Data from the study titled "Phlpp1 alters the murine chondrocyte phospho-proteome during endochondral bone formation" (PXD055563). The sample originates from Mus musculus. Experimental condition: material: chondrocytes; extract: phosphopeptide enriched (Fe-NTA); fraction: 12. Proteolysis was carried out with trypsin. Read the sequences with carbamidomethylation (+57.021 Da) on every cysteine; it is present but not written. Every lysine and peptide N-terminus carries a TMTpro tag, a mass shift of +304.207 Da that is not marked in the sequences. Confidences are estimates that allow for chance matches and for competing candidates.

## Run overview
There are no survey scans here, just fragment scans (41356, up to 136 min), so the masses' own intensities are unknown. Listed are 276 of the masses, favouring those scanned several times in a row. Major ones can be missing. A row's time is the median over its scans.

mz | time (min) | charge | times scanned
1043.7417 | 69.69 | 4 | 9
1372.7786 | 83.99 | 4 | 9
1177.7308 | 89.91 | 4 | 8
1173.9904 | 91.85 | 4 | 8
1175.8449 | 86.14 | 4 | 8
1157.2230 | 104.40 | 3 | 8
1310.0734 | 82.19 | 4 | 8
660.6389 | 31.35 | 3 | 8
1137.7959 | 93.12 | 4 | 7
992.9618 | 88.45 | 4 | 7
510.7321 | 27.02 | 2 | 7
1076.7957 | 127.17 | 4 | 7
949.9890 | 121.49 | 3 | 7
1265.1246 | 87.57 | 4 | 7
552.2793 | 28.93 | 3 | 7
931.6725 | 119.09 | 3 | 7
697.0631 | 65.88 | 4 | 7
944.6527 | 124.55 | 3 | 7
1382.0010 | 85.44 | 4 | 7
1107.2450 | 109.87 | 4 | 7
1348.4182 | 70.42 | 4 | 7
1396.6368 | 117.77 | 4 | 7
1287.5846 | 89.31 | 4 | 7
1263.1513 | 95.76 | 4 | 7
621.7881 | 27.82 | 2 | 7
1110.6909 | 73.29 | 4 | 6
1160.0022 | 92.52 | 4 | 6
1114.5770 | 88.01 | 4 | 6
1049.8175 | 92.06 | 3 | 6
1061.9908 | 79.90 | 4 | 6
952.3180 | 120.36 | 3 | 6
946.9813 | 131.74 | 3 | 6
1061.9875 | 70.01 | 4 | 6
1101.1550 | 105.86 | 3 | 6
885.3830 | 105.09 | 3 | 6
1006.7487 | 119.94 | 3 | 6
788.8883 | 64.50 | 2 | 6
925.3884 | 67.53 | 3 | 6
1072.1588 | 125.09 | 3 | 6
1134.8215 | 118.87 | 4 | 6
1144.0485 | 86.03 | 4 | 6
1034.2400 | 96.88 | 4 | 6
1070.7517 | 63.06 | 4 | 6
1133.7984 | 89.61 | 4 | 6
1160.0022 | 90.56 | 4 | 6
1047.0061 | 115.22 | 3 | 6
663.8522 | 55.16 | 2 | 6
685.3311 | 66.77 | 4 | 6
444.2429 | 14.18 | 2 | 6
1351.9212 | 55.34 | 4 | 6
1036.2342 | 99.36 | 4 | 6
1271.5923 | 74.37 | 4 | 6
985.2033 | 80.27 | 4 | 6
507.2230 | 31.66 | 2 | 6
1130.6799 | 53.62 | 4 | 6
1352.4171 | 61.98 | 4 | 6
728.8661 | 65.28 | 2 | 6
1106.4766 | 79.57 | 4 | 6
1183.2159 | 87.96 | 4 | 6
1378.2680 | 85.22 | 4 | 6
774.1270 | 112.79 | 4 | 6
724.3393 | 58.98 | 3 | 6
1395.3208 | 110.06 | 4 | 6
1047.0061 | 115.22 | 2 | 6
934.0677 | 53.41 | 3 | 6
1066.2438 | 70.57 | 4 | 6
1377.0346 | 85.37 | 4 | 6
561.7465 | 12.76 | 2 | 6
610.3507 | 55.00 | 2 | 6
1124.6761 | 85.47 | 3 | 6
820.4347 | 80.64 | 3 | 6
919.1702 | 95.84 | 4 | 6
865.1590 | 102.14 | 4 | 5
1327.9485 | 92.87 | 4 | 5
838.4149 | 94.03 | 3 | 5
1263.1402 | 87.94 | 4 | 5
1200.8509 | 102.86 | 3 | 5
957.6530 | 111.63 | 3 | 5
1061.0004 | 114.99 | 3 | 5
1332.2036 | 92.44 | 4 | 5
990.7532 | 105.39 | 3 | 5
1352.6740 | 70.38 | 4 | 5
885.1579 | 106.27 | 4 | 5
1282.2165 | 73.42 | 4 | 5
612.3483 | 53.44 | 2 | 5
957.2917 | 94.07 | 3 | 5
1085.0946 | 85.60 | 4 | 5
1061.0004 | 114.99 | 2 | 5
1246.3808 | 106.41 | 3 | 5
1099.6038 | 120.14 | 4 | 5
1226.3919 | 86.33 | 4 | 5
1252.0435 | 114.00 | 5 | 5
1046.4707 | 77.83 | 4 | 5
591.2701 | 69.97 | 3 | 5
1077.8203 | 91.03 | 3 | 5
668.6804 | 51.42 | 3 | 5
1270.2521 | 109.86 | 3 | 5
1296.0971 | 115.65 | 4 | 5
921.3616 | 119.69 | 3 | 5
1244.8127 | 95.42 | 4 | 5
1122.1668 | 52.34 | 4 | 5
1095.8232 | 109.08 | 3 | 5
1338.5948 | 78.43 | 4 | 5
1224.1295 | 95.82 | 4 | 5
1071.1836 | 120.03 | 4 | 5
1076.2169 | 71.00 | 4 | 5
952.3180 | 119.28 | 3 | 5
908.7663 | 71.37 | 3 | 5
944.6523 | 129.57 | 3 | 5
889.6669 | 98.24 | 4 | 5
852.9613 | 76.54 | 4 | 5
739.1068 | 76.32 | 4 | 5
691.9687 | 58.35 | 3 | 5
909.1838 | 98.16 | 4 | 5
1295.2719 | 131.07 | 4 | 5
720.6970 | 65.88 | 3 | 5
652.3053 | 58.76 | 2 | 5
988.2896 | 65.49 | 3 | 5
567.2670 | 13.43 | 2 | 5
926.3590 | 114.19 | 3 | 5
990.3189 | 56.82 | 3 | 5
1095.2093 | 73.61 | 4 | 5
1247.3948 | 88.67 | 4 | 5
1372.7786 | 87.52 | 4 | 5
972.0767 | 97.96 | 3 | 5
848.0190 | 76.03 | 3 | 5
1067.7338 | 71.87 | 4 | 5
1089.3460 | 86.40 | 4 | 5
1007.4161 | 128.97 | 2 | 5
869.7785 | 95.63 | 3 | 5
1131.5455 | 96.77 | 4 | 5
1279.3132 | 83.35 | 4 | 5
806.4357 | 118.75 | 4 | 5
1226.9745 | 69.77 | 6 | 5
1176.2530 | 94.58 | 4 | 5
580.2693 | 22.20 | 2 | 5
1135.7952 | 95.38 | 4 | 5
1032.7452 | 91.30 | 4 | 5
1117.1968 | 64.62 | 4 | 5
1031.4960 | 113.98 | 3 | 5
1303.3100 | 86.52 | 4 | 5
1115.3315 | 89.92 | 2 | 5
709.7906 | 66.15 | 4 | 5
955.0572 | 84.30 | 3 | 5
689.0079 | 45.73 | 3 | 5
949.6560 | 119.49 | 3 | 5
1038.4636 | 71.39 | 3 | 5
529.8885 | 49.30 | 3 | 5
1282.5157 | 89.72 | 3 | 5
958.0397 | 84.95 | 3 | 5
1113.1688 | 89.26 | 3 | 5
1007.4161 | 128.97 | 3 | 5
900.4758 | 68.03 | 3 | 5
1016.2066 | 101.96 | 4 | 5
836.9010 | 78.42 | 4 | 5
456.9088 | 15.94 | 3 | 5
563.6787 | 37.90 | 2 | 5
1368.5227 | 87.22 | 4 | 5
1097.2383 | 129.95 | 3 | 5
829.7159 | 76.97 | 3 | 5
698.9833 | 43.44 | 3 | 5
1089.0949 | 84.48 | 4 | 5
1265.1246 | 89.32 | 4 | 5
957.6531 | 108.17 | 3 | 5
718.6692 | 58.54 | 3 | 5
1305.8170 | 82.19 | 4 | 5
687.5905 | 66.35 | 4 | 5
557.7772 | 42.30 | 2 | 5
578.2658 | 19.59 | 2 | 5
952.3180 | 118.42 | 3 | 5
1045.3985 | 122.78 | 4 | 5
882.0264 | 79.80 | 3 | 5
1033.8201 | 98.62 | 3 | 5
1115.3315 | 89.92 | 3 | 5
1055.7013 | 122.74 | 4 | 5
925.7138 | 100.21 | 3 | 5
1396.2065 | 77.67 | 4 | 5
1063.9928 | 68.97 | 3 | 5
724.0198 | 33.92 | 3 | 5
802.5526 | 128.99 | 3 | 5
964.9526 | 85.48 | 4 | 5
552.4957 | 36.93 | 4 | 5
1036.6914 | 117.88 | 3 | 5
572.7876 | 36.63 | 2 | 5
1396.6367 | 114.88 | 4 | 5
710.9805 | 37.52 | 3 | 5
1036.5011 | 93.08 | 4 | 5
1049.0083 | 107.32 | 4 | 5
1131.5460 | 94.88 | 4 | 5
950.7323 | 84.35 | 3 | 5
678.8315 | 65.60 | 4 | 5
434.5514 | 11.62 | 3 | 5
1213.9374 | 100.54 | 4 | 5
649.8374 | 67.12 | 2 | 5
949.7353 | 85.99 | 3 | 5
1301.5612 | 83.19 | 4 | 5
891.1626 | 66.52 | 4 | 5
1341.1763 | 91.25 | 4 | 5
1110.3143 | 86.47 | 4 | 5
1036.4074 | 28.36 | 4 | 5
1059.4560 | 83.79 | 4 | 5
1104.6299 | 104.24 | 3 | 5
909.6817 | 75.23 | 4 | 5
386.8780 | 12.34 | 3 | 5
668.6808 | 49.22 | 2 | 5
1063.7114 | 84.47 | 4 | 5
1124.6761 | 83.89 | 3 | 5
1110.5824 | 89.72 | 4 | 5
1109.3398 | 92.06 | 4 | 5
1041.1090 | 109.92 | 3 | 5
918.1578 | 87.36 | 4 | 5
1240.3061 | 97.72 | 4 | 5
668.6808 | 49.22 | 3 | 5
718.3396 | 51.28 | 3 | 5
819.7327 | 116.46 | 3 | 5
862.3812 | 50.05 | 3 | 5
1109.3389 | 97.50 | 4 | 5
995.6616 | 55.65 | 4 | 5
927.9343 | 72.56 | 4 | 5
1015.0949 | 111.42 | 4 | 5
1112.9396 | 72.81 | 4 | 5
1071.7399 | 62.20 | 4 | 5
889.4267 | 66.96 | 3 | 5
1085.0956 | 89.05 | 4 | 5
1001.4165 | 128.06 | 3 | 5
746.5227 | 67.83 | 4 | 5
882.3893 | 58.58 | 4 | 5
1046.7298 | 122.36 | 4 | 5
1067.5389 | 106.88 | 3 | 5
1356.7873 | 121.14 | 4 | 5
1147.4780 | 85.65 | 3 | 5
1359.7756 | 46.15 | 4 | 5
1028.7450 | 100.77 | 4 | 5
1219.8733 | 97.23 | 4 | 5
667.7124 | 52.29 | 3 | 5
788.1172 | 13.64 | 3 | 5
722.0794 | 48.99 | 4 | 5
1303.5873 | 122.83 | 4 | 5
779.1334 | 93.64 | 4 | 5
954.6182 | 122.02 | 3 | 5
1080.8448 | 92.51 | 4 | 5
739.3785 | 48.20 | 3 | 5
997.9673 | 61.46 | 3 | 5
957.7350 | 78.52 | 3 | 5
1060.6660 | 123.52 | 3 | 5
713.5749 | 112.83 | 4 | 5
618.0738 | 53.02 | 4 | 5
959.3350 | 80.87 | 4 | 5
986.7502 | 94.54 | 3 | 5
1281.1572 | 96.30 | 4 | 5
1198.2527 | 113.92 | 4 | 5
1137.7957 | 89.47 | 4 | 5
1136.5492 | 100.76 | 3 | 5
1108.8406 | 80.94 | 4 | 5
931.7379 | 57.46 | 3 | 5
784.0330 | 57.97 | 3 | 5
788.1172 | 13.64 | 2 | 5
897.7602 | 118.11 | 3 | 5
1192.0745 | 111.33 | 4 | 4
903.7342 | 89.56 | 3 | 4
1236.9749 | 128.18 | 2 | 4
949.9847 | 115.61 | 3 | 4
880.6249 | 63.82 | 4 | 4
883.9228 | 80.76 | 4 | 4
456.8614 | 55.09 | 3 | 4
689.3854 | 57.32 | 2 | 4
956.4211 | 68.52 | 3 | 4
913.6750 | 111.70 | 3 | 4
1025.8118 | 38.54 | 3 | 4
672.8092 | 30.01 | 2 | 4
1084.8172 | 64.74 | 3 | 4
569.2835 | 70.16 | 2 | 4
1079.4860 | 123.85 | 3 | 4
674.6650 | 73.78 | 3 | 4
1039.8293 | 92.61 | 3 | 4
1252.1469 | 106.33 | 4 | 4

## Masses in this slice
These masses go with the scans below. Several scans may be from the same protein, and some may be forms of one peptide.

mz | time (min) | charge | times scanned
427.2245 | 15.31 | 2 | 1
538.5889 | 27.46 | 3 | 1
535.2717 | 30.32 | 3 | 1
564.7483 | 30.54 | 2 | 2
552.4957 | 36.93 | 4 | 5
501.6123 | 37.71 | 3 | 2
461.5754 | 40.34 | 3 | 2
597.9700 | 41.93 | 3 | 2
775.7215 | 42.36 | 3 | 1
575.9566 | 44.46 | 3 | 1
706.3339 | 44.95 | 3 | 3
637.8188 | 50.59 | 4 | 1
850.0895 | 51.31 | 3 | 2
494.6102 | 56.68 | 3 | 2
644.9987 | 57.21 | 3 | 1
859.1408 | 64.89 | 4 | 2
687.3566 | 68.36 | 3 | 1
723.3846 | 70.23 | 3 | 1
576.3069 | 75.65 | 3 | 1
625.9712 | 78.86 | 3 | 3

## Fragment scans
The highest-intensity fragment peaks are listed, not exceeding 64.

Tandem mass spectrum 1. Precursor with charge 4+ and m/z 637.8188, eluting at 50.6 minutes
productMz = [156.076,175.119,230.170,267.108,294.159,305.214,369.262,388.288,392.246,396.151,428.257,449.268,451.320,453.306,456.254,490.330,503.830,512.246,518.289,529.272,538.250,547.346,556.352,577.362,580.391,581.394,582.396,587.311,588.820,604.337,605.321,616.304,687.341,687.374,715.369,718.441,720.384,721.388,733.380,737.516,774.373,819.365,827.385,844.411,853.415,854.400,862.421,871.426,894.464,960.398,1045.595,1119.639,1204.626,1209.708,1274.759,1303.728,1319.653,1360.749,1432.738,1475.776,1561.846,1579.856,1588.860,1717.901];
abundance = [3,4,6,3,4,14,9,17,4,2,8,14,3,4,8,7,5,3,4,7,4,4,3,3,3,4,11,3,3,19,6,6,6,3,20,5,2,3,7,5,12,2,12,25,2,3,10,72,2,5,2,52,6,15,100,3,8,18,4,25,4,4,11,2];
Marked peaks: y1 at 175.12, y4 at 529.27, y5 at 616.30, y6 at 687.34, y7 at 774.37, y8 at 871.43, y9 at 1303.73, y10 at 1360.75, y11 at 1475.78, y12 at 1588.86, y13 at 1717.90, b1 at 392.25, b2 at 449.27, b6 at 960.40, y4-17 at 512.25, y8-18 at 853.42, y8-17 at 854.40, b3-98 at 518.29, b4-98 at 605.32, b5-98 at 733.38, b6-98 at 862.42, b10-98 at 1579.86, int. LDGK at 718.44, intact tag at 305.21
Proposed peptide: SGS[+79.9663]SQELDGKPSASPQER - 65%; alternatively SGSS[+79.9663]QELDGKPSASPQER - 35%
The peaks do not settle the modification site.
From: Serine/arginine repetitive matrix protein 2 (Srrm2, Q8BTI8)

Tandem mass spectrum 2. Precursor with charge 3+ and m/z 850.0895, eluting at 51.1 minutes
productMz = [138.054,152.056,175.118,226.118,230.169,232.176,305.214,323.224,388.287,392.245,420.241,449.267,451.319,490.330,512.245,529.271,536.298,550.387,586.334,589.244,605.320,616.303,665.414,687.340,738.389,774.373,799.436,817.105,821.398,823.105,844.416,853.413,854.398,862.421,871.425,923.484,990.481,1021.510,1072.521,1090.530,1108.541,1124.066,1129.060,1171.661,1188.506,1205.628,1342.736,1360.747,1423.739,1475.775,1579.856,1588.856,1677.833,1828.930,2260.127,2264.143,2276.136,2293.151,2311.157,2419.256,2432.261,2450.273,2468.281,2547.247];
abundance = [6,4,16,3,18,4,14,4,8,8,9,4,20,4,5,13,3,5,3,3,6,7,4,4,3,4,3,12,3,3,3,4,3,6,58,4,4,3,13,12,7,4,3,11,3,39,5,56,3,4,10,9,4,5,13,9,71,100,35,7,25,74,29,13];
Marked peaks: y1 at 175.12, y4 at 529.27, y5 at 616.30, y6 at 687.34, y7 at 774.37, y8 at 871.43, y10 at 1360.75, y11 at 1475.78, y11^2 at 738.39, y12 at 1588.86, y14^2 at 923.48, b1 at 392.25, b2 at 449.27, b3 at 536.30, b8 at 1188.51, b10 at 1677.83, y4-17 at 512.25, y8-18 at 853.41, y8-17 at 854.40, y10-18 at 1342.74, y14-17 at 1828.93, b4-98 at 605.32, b6-98 at 862.42, b8-98 at 1090.53, b10-98 at 1579.86, prec-17^3 at 844.42, intact tag at 305.21
Proposed peptide: SGSS[+79.9663]QELDGKPSASPQER - 98%
From: Serine/arginine repetitive matrix protein 2 (Srrm2, Q8BTI8)

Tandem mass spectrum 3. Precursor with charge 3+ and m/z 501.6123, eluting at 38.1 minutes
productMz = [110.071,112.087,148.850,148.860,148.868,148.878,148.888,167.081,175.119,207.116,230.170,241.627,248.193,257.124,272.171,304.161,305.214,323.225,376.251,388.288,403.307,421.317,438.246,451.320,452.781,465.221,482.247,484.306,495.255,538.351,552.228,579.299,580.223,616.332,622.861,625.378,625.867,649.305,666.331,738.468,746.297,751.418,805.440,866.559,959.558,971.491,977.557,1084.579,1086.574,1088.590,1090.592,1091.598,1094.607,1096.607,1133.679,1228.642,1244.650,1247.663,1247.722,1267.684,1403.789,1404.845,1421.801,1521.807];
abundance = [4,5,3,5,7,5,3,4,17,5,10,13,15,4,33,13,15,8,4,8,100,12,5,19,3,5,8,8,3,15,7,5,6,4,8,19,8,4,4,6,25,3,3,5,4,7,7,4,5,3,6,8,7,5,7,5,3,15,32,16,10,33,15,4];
Marked peaks: y1 at 175.12, y2 at 272.17, b2 at 866.56, b3^2 at 484.31, b5^2 at 616.33, y4-98 at 438.25, b5-98 at 1133.68, imm(R-17) at 112.09, intact tag at 305.21
Proposed peptide: KETPS[+79.9663]PR - 90%
From: Serine/arginine repetitive matrix protein 2 (Srrm2, Q8BTI8)

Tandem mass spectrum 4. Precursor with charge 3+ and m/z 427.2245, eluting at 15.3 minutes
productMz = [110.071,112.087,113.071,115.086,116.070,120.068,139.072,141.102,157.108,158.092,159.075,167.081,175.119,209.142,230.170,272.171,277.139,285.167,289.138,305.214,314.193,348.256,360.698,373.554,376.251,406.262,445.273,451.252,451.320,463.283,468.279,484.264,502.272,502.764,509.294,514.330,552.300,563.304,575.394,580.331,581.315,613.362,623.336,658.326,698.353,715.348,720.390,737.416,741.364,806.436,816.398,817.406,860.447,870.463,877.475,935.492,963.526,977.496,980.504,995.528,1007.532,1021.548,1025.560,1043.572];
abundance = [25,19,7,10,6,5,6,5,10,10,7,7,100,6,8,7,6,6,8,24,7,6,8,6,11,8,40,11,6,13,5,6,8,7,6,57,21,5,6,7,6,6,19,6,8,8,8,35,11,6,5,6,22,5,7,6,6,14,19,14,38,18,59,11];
Marked peaks: y1 at 175.12, y3 at 468.28, y4^2 at 285.17, y6 at 737.42, b1 at 376.25, y1-18 at 157.11, y1-17 at 158.09, y2-17 at 314.19, y3-17 at 451.25, y4-17 at 552.30, y5-17 at 623.34, y6-17 at 720.39, y6-17^2 at 360.70, y7-98 at 806.44, b2-98 at 445.27, b4-98 at 613.36, a1 at 348.26, int. PATHR at 563.30, imm(H) at 110.07, imm(R-17) at 112.09, intact tag at 305.21
Proposed peptide: AS[+79.9663]PATHRR - 99%
From: Serine/arginine repetitive matrix protein 2 (Srrm2, Q8BTI8)

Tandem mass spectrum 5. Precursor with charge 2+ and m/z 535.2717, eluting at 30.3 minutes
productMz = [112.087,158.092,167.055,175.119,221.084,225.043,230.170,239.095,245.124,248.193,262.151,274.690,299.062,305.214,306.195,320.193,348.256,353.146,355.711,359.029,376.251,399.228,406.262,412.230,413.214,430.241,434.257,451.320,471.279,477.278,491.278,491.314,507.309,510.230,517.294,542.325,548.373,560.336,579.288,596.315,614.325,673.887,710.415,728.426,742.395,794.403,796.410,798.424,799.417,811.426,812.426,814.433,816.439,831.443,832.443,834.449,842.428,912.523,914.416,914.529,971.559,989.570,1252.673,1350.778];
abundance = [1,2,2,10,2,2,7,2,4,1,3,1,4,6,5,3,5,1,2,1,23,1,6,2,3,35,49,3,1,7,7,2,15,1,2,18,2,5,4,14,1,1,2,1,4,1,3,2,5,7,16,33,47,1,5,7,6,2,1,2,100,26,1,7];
Marked peaks: y1 at 175.12, y2 at 262.15, y4 at 430.24, b1 at 376.25, y1-17 at 158.09, y2-17 at 245.12, y4-18 at 412.23, y4-17 at 413.21, y6-98 at 596.32, b3-98 at 542.33, b5-98 at 710.42, a1 at 348.26, imm(R-17) at 112.09, intact tag at 305.21
Proposed peptide: APS[+79.9663]PASR - 98%
From: Serine/arginine repetitive matrix protein 2 (Srrm2, Q8BTI8)

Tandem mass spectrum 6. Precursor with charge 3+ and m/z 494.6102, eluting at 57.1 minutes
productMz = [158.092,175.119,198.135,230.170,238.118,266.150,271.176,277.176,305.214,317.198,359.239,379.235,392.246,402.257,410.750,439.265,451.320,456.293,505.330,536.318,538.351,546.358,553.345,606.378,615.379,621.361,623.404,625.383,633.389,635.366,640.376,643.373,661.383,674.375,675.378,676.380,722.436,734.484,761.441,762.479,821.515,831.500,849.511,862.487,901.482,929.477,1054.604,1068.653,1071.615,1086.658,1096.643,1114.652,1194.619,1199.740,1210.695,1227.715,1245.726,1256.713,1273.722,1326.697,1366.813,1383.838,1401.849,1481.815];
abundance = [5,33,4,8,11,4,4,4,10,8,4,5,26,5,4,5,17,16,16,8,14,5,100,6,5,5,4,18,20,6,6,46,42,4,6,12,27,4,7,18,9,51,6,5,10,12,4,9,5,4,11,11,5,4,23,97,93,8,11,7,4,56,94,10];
Marked peaks: y1 at 175.12, y3 at 359.24, y4 at 456.29, y5 at 553.35, y5^2 at 277.18, b1 at 392.25, b2 at 505.33, b3 at 606.38, b4 at 762.48, b5 at 929.48, b8 at 1194.62, y1-17 at 158.09, y2-17 at 271.18, y4-17 at 439.27, y5-17 at 536.32, b5-98 at 831.50, b8-98 at 1096.64, a4 at 734.48, a5 at 901.48, prec at 1481.82, int. PPA at 266.15, int. PPAI at 379.24, intact tag at 305.21
Proposed peptide: SLTRS[+79.9663]PPAIR - 98%
From: Serine/arginine repetitive matrix protein 2 (Srrm2, Q8BTI8)

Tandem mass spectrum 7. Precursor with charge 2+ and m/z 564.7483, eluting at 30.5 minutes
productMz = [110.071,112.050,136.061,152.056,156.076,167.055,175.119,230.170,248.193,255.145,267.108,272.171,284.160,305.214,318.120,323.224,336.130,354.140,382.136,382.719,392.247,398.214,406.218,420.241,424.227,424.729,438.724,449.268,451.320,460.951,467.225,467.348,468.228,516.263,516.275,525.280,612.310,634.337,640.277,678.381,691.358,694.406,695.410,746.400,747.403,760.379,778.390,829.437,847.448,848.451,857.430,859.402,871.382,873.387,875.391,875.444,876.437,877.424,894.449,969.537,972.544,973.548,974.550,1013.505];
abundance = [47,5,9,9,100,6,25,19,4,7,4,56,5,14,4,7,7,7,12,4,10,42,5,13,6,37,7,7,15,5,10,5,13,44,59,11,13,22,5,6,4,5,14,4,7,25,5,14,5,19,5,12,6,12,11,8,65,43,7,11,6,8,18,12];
Marked peaks: y1 at 156.08, b1 at 392.25, b2 at 449.27, y2-18 at 267.11, y3-98 at 354.14, y4-98 at 467.23, b5-98 at 746.40, b6-98 at 875.44, imm(H) at 110.07, intact tag at 305.21
Proposed peptide: SGDIS[+79.9663]EH - 99%
From: Transcription factor A, mitochondrial (Tfam, P40630)

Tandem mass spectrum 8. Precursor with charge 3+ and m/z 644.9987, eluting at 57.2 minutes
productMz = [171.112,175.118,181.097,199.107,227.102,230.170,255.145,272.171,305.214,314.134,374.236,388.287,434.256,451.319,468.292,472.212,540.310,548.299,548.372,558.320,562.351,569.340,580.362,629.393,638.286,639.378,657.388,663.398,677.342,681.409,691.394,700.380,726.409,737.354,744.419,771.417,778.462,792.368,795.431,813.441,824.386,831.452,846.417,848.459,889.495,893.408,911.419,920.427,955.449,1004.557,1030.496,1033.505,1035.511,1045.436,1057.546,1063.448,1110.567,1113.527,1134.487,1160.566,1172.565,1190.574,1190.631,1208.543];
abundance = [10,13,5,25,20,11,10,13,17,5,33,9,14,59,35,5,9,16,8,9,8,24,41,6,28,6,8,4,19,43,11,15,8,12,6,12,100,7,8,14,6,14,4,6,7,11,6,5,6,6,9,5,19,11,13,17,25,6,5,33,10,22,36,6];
Marked peaks: y1 at 451.32, y2 at 580.36, y3 at 681.41, y4 at 778.46, y6 at 1004.56, b1 at 472.21, y2-18 at 562.35, y3-18 at 663.40, y5-18 at 889.50, b3-98 at 558.32, b3-18 at 638.29, b4-98 at 657.39, b4-18 at 737.35, b5-98 at 744.42, b5-18 at 824.39, b6-98 at 831.45, b6-18 at 911.42, b8-98 at 1057.55, int. SPE at 314.13, intact tag at 305.21
Proposed peptide: S[+79.9663]PSVSSPEPTEK - 99%
From: Serine/arginine repetitive matrix protein 2 (Srrm2, Q8BTI8)

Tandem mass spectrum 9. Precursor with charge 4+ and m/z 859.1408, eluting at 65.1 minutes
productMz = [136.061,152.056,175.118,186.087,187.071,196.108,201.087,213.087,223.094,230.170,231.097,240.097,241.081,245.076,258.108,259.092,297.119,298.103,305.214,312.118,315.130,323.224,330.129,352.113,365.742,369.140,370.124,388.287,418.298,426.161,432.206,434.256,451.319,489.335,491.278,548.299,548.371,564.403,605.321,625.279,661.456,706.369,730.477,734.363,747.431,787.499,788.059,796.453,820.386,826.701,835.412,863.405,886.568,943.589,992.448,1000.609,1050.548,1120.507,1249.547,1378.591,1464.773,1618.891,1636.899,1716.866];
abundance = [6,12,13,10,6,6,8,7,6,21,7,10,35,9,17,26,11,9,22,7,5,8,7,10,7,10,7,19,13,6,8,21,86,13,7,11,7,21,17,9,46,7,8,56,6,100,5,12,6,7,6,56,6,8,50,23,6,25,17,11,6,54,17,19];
Marked peaks: y1 at 451.32, y2 at 564.40, y3 at 661.46, b1 at 434.26, b2 at 491.28, b3 at 548.30, b4 at 605.32, b5 at 734.36, b6 at 863.41, b7 at 992.45, b8 at 1120.51, b9 at 1249.55, b10 at 1378.59, y4-98 at 730.48, y4-98^2 at 365.74, y5-98 at 787.50, y6-98 at 886.57, y7-98 at 943.59, y8-98 at 1000.61, a5 at 706.37, a6 at 835.41, int. GQ at 186.09, int. GE at 187.07, int. EA at 201.09, int. EE-28 at 231.10, int. EQ-18 at 240.10, int. EE-18 at 241.08, int. EQ at 258.11, int. EE at 259.09, int. EGQ-18 at 297.12, int. EEA-18 at 312.12, int. EGQ at 315.13, int. EEA at 330.13, intact tag at 305.21
Proposed peptide: EGGGEEEQEEAEEEGQEGQGGVGS[+79.9663]PLK - 99%
From: Bromodomain and PHD finger-containing protein 3 (Brpf3, B2KF05)

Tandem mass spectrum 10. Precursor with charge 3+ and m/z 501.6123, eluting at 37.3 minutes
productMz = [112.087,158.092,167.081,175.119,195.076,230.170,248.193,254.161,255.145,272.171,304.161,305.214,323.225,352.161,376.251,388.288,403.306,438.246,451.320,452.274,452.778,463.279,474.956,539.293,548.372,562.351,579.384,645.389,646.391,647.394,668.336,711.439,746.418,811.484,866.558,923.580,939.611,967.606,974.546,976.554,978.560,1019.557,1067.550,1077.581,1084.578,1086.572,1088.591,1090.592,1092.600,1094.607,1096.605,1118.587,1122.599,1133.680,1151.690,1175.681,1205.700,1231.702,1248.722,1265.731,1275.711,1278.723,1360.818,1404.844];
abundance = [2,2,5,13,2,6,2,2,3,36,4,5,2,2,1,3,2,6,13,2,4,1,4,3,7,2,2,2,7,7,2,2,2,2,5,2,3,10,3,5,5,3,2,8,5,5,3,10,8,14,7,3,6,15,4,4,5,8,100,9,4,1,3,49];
Same precursor as scan 3. Recurring here: that scan's b2, y1 and y2.
Marked peaks: y1 at 175.12, y2 at 272.17, b2 at 866.56, b3 at 967.61, y1-17 at 158.09, y2-18 at 254.16, y2-17 at 255.15, y4-98 at 438.25, y5-98 at 539.29, y6-98 at 668.34, b5-98 at 1133.68, a3 at 939.61, imm(R-17) at 112.09, intact tag at 305.21
Proposed peptide: KETPS[+79.9663]PR - 99%
From: Serine/arginine repetitive matrix protein 2 (Srrm2, Q8BTI8)

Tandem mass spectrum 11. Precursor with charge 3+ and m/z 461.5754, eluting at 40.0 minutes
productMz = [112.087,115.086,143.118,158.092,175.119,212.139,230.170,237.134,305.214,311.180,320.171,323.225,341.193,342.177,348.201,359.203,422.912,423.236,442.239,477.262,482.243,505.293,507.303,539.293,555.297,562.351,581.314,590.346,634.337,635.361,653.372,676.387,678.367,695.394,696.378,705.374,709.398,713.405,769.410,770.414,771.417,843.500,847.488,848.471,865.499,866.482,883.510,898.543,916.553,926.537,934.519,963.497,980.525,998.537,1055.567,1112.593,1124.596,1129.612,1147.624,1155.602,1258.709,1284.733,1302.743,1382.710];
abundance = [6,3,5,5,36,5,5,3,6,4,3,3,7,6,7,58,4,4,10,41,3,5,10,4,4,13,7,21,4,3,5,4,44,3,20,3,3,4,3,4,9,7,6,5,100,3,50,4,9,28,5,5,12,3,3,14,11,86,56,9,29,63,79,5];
Marked peaks: y1 at 175.12, y3 at 359.20, y8^2 at 482.24, b2 at 477.26, b3 at 590.35, b5 at 843.50, y1-17 at 158.09, y3-18 at 341.19, y3-17 at 342.18, y4-98 at 442.24, y6-98 at 695.39, y6-98^2 at 348.20, y8-98 at 865.50, b6-98 at 926.54, a3 at 562.35, prec at 1382.71, imm(R-17) at 112.09, intact tag at 305.21
Proposed peptide: DGLPRT[+79.9663]PSR - 99%
From: Serine/arginine repetitive matrix protein 2 (Srrm2, Q8BTI8)

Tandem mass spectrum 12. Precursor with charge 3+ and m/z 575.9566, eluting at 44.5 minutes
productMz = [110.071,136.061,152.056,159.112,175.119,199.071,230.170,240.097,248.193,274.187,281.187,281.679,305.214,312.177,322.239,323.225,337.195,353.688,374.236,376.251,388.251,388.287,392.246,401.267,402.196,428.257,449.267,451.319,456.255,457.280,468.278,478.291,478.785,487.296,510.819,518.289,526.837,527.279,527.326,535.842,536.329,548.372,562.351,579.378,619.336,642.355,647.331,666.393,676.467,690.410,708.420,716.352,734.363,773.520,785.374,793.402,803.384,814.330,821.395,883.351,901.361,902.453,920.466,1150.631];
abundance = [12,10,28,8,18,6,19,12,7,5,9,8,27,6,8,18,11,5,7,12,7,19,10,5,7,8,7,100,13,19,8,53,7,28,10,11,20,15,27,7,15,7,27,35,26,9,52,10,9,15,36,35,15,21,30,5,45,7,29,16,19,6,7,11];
Marked peaks: y1 at 451.32, y2 at 579.38, y3 at 708.42, b1 at 392.25, b2 at 449.27, y2-17 at 562.35, y2-17^2 at 281.68, y3-18 at 690.41, b3-98 at 518.29, b4-98 at 647.33, b5-98 at 734.36, b5-18 at 814.33, b6-98 at 821.40, b6-18 at 901.36, b7-98 at 920.47, intact tag at 305.21
Proposed peptide: SGS[+79.9663]ESSVEQK - 98%
From: Serine/arginine repetitive matrix protein 2 (Srrm2, Q8BTI8)

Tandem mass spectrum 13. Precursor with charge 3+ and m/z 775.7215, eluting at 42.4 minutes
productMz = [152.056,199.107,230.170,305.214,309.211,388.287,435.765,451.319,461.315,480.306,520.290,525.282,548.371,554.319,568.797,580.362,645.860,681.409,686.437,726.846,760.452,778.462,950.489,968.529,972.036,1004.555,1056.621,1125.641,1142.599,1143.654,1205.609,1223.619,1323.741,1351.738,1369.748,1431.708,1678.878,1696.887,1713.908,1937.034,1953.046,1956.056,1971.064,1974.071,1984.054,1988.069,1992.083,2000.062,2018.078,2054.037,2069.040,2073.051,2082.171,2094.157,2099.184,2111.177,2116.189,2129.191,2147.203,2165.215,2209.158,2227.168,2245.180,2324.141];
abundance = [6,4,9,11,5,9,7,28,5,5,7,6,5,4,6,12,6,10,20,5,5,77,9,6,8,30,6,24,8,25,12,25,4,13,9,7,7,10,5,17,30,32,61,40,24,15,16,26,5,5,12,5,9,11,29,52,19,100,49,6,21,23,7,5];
Marked peaks: y1 at 451.32, y2 at 580.36, y3 at 681.41, y4 at 778.46, y6 at 1004.56, b1 at 461.32, b2^2 at 309.21, y4-18 at 760.45, b3-98 at 686.44, b5-98 at 950.49, b6-98^2 at 525.28, b7-98^2 at 568.80, b8-98 at 1223.62, intact tag at 305.21
Proposed peptide: RRS[+79.9663]PS[+79.9663]VSSPEPTEK - 40%; alternatively RRS[+79.9663]PSVSS[+79.9663]PEPTEK - 30%; alternatively RRS[+79.9663]PSVS[+79.9663]SPEPTEK - 25%
The peaks do not settle the modification site.
From: Serine/arginine repetitive matrix protein 2 (Srrm2, Q8BTI8)

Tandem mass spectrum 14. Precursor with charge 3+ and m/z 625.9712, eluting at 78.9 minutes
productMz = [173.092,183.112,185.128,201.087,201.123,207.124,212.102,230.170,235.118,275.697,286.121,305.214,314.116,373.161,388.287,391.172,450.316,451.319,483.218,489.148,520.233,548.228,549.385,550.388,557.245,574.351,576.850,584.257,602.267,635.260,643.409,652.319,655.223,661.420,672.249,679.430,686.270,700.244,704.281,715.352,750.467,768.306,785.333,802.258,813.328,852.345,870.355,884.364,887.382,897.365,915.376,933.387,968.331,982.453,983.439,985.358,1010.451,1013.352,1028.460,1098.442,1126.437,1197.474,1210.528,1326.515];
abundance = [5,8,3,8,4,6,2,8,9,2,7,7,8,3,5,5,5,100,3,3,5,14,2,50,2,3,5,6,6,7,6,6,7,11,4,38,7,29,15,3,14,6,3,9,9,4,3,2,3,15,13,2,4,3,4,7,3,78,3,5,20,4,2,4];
Marked peaks: y1 at 451.32, y2 at 550.39, y2^2 at 275.70, y3 at 679.43, y4 at 750.47, b7 at 1126.44, b8 at 1197.47, b9 at 1326.52, y3-18 at 661.42, b7-98 at 1028.46, a7 at 1098.44, intact tag at 305.21
Proposed peptide: T[+79.9663]T[+79.9663]EVGSSAEVK - 25%; alternatively TTEVGS[+79.9663]AS[+79.9663]EVK - 20%; alternatively TT[+79.9663]EVGS[+79.9663]ASEVK - 20%; alternatively T[+79.9663]TEVGS[+79.9663]ASEVK - 5%

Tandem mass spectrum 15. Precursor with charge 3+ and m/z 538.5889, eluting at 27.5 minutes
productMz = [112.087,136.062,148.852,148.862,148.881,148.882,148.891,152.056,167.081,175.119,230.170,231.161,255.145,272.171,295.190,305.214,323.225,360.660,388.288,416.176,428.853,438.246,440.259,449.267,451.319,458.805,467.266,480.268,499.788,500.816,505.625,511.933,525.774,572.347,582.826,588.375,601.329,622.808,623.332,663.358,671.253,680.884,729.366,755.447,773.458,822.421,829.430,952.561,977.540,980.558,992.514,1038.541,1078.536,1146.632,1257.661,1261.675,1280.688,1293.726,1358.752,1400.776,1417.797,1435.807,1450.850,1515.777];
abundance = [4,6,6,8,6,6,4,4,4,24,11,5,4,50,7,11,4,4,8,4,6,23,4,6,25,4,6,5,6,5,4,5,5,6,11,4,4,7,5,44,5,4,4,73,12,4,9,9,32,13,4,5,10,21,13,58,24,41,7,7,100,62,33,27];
Marked peaks: y1 at 175.12, y2 at 272.17, b1^2 at 231.16, b2^2 at 295.19, b6 at 1078.54, y2-17 at 255.15, y4-98 at 438.25, y6-98 at 663.36, b2-17 at 572.35, b4-98 at 755.45, b6-98 at 980.56, b8-98^2 at 622.81, imm(R-17) at 112.09, intact tag at 305.21
Proposed peptide: RQPS[+79.9663]PQPS[+79.9663]PR - 99%
From: Serine/arginine repetitive matrix protein 2 (Srrm2, Q8BTI8)

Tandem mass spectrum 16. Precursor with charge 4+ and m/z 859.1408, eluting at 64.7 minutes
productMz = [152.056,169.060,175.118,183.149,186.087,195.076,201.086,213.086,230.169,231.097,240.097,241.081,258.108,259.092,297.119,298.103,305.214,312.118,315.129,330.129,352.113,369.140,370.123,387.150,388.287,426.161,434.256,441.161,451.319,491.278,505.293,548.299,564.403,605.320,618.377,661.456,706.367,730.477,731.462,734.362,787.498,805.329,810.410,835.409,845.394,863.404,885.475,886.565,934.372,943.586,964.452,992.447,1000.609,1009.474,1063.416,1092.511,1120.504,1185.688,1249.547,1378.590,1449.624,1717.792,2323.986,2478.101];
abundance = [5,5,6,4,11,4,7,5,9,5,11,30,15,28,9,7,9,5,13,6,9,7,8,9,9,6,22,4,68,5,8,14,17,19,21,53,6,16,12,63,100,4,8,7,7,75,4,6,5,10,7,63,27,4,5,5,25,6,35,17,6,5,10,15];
Same precursor as scan 9 and at about the same time. Recurring here: scan 9's b6, b7, b8, b9, b10, y1, y2 and y3.
Marked peaks: y1 at 451.32, y2 at 564.40, y3 at 661.46, y5 at 885.48, b1 at 434.26, b2 at 491.28, b3 at 548.30, b4 at 605.32, b5 at 734.36, b6 at 863.40, b7 at 992.45, b8 at 1120.50, b9 at 1249.55, b10 at 1378.59, b11 at 1449.62, y4-98 at 730.48, y5-98 at 787.50, y6-98 at 886.57, y7-98 at 943.59, y8-98 at 1000.61, y10-98 at 1185.69, b6-18 at 845.39, a5 at 706.37, a6 at 835.41, a7 at 964.45, a8 at 1092.51, int. GQ at 186.09, int. EA at 201.09, int. EE-28 at 231.10, int. EQ-18 at 240.10, int. EE-18 at 241.08, int. EQ at 258.11, int. EE at 259.09, int. EGQ-18 at 297.12, int. EEA-18 at 312.12, int. EGQ at 315.13, int. EEA at 330.13, int. EEQ-18 at 369.14, int. EEQ at 387.15, intact tag at 305.21
Proposed peptide: EGGGEEEQEEAEEEGQEGQGGVGS[+79.9663]PLK - 99%
From: Bromodomain and PHD finger-containing protein 3 (Brpf3, B2KF05)

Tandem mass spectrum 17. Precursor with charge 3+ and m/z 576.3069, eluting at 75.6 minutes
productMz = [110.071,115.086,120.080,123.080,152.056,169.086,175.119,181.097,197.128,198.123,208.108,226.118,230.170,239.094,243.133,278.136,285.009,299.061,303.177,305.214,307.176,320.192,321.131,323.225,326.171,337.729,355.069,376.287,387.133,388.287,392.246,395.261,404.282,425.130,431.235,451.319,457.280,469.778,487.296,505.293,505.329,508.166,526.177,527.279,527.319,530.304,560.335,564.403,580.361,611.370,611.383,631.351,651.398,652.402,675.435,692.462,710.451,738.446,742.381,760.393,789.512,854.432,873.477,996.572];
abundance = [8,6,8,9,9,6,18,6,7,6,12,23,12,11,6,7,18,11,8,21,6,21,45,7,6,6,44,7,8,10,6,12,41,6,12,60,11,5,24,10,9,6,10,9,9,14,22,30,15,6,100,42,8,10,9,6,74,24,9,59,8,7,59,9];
Marked peaks: y1 at 175.12, y2 at 303.18, y3 at 431.24, y4 at 530.30, y5 at 631.35, y6 at 760.39, y7 at 873.48, b1 at 404.28, b5 at 854.43, y5-18^2 at 307.18, y6-18 at 742.38, b3-98 at 560.34, a1 at 376.29, intact tag at 305.21
Proposed peptide: VSS[+79.9663]PVLETVQQR - 85%; alternatively VS[+79.9663]SPVLETVQQR - 10%
The peaks do not settle the modification site.
From: Serine/arginine repetitive matrix protein 2 (Srrm2, Q8BTI8)

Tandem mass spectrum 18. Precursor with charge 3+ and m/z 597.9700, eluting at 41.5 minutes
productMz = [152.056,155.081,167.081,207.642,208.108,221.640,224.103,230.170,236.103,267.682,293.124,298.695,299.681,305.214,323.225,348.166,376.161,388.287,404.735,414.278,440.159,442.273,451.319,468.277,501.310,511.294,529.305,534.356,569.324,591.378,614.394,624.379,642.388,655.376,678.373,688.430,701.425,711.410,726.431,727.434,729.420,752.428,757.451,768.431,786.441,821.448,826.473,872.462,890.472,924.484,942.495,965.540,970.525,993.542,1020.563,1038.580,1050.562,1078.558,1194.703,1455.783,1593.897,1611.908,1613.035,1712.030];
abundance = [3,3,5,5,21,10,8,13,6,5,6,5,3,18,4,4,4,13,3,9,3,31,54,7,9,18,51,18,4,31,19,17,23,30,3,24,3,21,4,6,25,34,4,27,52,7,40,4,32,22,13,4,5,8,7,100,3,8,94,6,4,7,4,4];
Marked peaks: y1 at 451.32, y2^2 at 299.68, y3 at 655.38, y4 at 752.43, b1 at 442.27, b1^2 at 221.64, b2 at 529.31, b3 at 642.39, b4 at 729.42, b5 at 786.44, y2-64 at 534.36, y2-64^2 at 267.68, y3-64 at 591.38, y4-64 at 688.43, y5-98 at 821.45, b2-18 at 511.29, b3-18 at 624.38, b4-18 at 711.41, b5-18 at 768.43, b7-98 at 942.50, a1 at 414.28, a2 at 501.31, a3 at 614.39, a4 at 701.43, int. PG at 155.08, intact tag at 305.21
Proposed peptide: HSLSGSS[+79.9663]PGM[+15.9949]K - 90%; alternatively HSLSGS[+79.9663]SPGM[+15.9949]K - 10%
The peaks do not settle the modification site.
From: Serine/arginine repetitive matrix protein 2 (Srrm2, Q8BTI8)

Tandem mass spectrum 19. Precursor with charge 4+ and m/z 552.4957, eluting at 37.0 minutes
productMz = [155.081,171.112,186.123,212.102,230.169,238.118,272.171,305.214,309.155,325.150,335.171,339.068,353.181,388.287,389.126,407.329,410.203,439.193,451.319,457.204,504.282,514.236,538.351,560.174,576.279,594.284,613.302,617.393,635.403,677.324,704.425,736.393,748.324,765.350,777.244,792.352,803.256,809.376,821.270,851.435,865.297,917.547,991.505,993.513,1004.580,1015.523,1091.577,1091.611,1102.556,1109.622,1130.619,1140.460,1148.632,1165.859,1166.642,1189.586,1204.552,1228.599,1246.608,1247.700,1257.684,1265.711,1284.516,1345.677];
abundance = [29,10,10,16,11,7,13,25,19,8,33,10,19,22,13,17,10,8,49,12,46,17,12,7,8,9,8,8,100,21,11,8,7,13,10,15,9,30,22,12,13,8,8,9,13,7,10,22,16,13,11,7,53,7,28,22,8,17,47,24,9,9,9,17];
Marked peaks: intact tag at 305.21
Proposed peptide: FTTGSPPFNTM[+15.9949]GACY[+79.9663]R - 45%; alternatively FTTGS[+79.9663]PPFNTM[+15.9949]GACYR - 5%
The peaks do not settle the modification site.
From: Formin 1 (Fmn1, A0A5F8MPL0), if the peptide is right

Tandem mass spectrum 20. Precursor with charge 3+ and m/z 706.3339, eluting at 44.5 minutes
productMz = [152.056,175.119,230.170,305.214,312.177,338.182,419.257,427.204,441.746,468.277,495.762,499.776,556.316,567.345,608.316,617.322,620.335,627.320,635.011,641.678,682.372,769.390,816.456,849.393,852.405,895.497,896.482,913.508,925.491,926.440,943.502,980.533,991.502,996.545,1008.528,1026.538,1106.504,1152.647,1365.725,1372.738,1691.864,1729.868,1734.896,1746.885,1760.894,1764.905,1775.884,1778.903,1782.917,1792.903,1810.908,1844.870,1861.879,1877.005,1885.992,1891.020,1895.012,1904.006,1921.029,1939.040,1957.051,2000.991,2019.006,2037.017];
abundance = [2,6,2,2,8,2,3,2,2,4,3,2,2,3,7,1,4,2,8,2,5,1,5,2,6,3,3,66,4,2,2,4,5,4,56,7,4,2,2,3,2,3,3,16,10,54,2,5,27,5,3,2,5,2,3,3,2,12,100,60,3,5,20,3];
Marked peaks: y1 at 175.12, y6 at 620.34, y8 at 816.46, y9 at 913.51, b1 at 419.26, b2 at 556.32, y9-18 at 895.50, y9-17 at 896.48, y10-98 at 996.55, y11-98 at 1152.65, b5-98 at 769.39, b6-98 at 925.49, b7-98 at 1106.50, intact tag at 305.21
Proposed peptide: NHS[+79.9663]GSRT[+79.9663]PPVALSSSR - 65%; alternatively NHSGS[+79.9663]RT[+79.9663]PPVALSSSR - 35%
The peaks do not settle the modification site.
From: Serine/arginine repetitive matrix protein 2 (Srrm2, Q8BTI8)

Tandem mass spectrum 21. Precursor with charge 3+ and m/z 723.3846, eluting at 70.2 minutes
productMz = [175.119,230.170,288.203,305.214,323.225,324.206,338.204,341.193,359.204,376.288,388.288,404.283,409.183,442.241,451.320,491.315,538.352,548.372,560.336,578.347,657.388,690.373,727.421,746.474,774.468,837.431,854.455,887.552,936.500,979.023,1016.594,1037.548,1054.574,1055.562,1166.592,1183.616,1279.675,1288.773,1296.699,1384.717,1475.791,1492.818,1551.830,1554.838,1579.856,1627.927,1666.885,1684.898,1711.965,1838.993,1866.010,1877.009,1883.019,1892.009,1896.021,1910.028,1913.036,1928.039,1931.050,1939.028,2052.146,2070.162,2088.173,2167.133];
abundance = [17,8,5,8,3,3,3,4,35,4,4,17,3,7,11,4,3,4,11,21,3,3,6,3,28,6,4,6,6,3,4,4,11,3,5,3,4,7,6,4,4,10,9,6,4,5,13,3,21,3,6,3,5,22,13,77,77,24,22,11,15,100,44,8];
Marked peaks: y1 at 175.12, y3 at 359.20, b1 at 404.28, b2 at 491.32, b3 at 578.35, b5 at 774.47, b6 at 887.55, b7 at 1016.59, y3-18 at 341.19, y4-98 at 442.24, y7-98 at 854.46, y9-98 at 1054.57, y10-98 at 1183.62, y11-98 at 1296.70, y13-98 at 1492.82, y14-98 at 1579.86, y15-98 at 1666.89, b3-18 at 560.34, b4-18 at 657.39, b13-98 at 1711.97, a1 at 376.29, a5 at 746.47, intact tag at 305.21
Proposed peptide: VSSPVLETVQQRT[+79.9663]PSR - 95%
From: Serine/arginine repetitive matrix protein 2 (Srrm2, Q8BTI8)

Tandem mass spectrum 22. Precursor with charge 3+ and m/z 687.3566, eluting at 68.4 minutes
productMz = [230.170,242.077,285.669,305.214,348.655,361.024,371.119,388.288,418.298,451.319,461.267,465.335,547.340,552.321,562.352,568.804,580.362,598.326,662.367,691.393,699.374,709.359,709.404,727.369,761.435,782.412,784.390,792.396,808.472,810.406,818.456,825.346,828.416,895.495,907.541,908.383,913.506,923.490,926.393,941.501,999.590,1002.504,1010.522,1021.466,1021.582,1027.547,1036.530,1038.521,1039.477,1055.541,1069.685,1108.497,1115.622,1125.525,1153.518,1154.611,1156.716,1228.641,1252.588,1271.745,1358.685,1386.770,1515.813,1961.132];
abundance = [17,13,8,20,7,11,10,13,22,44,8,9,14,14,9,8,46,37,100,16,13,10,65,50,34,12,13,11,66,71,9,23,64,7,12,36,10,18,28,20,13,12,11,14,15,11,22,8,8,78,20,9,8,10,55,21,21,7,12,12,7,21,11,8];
Marked peaks: y1 at 451.32, y2 at 580.36, y3 at 709.40, y4 at 808.47, y5 at 907.54, y6 at 1021.58, b3^2 at 348.66, b4 at 825.35, b5 at 926.39, b6 at 1039.48, b7 at 1153.52, b8 at 1252.59, y2-18 at 562.35, y3-18 at 691.39, b2-98 at 461.27, b3-98 at 598.33, b4-98 at 727.37, b5-98 at 828.42, b5-18 at 908.38, b6-98 at 941.50, b6-18 at 1021.47, b7-98 at 1055.54, b8-98 at 1154.61, a7 at 1125.53, intact tag at 305.21
Proposed peptide: SS[+79.9663]HETLNVVEEK - 90%; alternatively S[+79.9663]SHETLNVVEEK - 5%
The peaks do not settle the modification site.
From: Band 4.1-like protein 2 (Epb41l2, O70318)

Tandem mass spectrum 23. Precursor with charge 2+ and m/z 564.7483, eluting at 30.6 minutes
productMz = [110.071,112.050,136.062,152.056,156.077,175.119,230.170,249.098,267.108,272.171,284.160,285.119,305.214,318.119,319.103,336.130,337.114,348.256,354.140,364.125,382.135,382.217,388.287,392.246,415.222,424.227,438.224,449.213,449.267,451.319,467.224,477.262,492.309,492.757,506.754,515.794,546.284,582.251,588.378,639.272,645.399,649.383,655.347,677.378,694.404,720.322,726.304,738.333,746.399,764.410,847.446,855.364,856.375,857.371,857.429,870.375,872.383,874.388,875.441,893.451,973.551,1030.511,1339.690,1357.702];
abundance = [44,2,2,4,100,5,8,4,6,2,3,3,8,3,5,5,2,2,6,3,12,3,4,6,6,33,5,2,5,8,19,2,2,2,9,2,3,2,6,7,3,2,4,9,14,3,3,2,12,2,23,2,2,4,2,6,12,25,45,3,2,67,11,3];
The same precursor as scan 7 and at about the same time. Recurring here: scan 7's b1, b2 and y1.
Marked peaks: y1 at 156.08, y2 at 285.12, b1 at 392.25, b2 at 449.27, b4 at 677.38, y2-18 at 267.11, y3-98 at 354.14, y4-98 at 467.22, y5-98 at 582.25, y6-98 at 639.27, b3-18 at 546.28, b5-98 at 746.40, b6-98 at 875.44, a4 at 649.38, imm(H) at 110.07, intact tag at 305.21
Proposed peptide: SGDIS[+79.9663]EH - 99%
From: Transcription factor A, mitochondrial (Tfam, P40630)

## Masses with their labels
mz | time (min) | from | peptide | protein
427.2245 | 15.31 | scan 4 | AS[+79.9663]PATHRR | Srrm2
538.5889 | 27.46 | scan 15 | RQPS[+79.9663]PQPS[+79.9663]PR | Srrm2
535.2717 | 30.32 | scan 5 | APS[+79.9663]PASR | Srrm2
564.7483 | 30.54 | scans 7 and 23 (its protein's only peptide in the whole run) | SGDIS[+79.9663]EH | Tfam (rests on one peptide)
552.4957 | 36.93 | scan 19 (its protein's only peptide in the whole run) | FTTGSPPFNTM[+15.9949]GACY[+79.9663]R (only a guess) | Fmn1, if the peptide is right (rests on one peptide)
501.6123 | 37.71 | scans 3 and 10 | KETPS[+79.9663]PR | Srrm2
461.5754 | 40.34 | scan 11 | DGLPRT[+79.9663]PSR | Srrm2
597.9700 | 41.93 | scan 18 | HSLSGSS[+79.9663]PGM[+15.9949]K (site uncertain) | Srrm2
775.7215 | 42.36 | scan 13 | RRS[+79.9663]PS[+79.9663]VSSPEPTEK (site uncertain) | Srrm2
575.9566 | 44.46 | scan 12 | SGS[+79.9663]ESSVEQK | Srrm2
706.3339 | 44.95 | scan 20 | NHS[+79.9663]GSRT[+79.9663]PPVALSSSR (site uncertain) | Srrm2
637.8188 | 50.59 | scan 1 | SGS[+79.9663]SQELDGKPSASPQER (site uncertain) | Srrm2
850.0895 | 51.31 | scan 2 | SGSS[+79.9663]QELDGKPSASPQER | Srrm2
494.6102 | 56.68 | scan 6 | SLTRS[+79.9663]PPAIR | Srrm2
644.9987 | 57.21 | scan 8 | S[+79.9663]PSVSSPEPTEK | Srrm2
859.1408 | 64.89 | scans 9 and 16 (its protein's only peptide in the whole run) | EGGGEEEQEEAEEEGQEGQGGVGS[+79.9663]PLK | Brpf3 (rests on one peptide)
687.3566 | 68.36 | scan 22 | SS[+79.9663]HETLNVVEEK (site uncertain) | Epb41l2
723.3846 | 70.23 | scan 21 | VSSPVLETVQQRT[+79.9663]PSR | Srrm2
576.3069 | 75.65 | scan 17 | VSS[+79.9663]PVLETVQQR (site uncertain) | Srrm2
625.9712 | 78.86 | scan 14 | T[+79.9663]T[+79.9663]EVGSSAEVK (only a guess) | -

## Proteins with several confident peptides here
- Scans 1, 2, 3, 4, 5, 6, 8, 10, 11, 12, 13, 15, 17, 18, 20 and 21: 14 peptides of Serine/arginine repetitive matrix protein 2 (Srrm2, Q8BTI8). These scans cover residues 1358-1373, 1385-1393, 1413-1423, 1473-1482, 1495-1512, 1681-1694, 1824-1831, 2019-2028, 2050-2065, 2379-2385, 2653-2662 and 2687-2693 of its 2703 residues.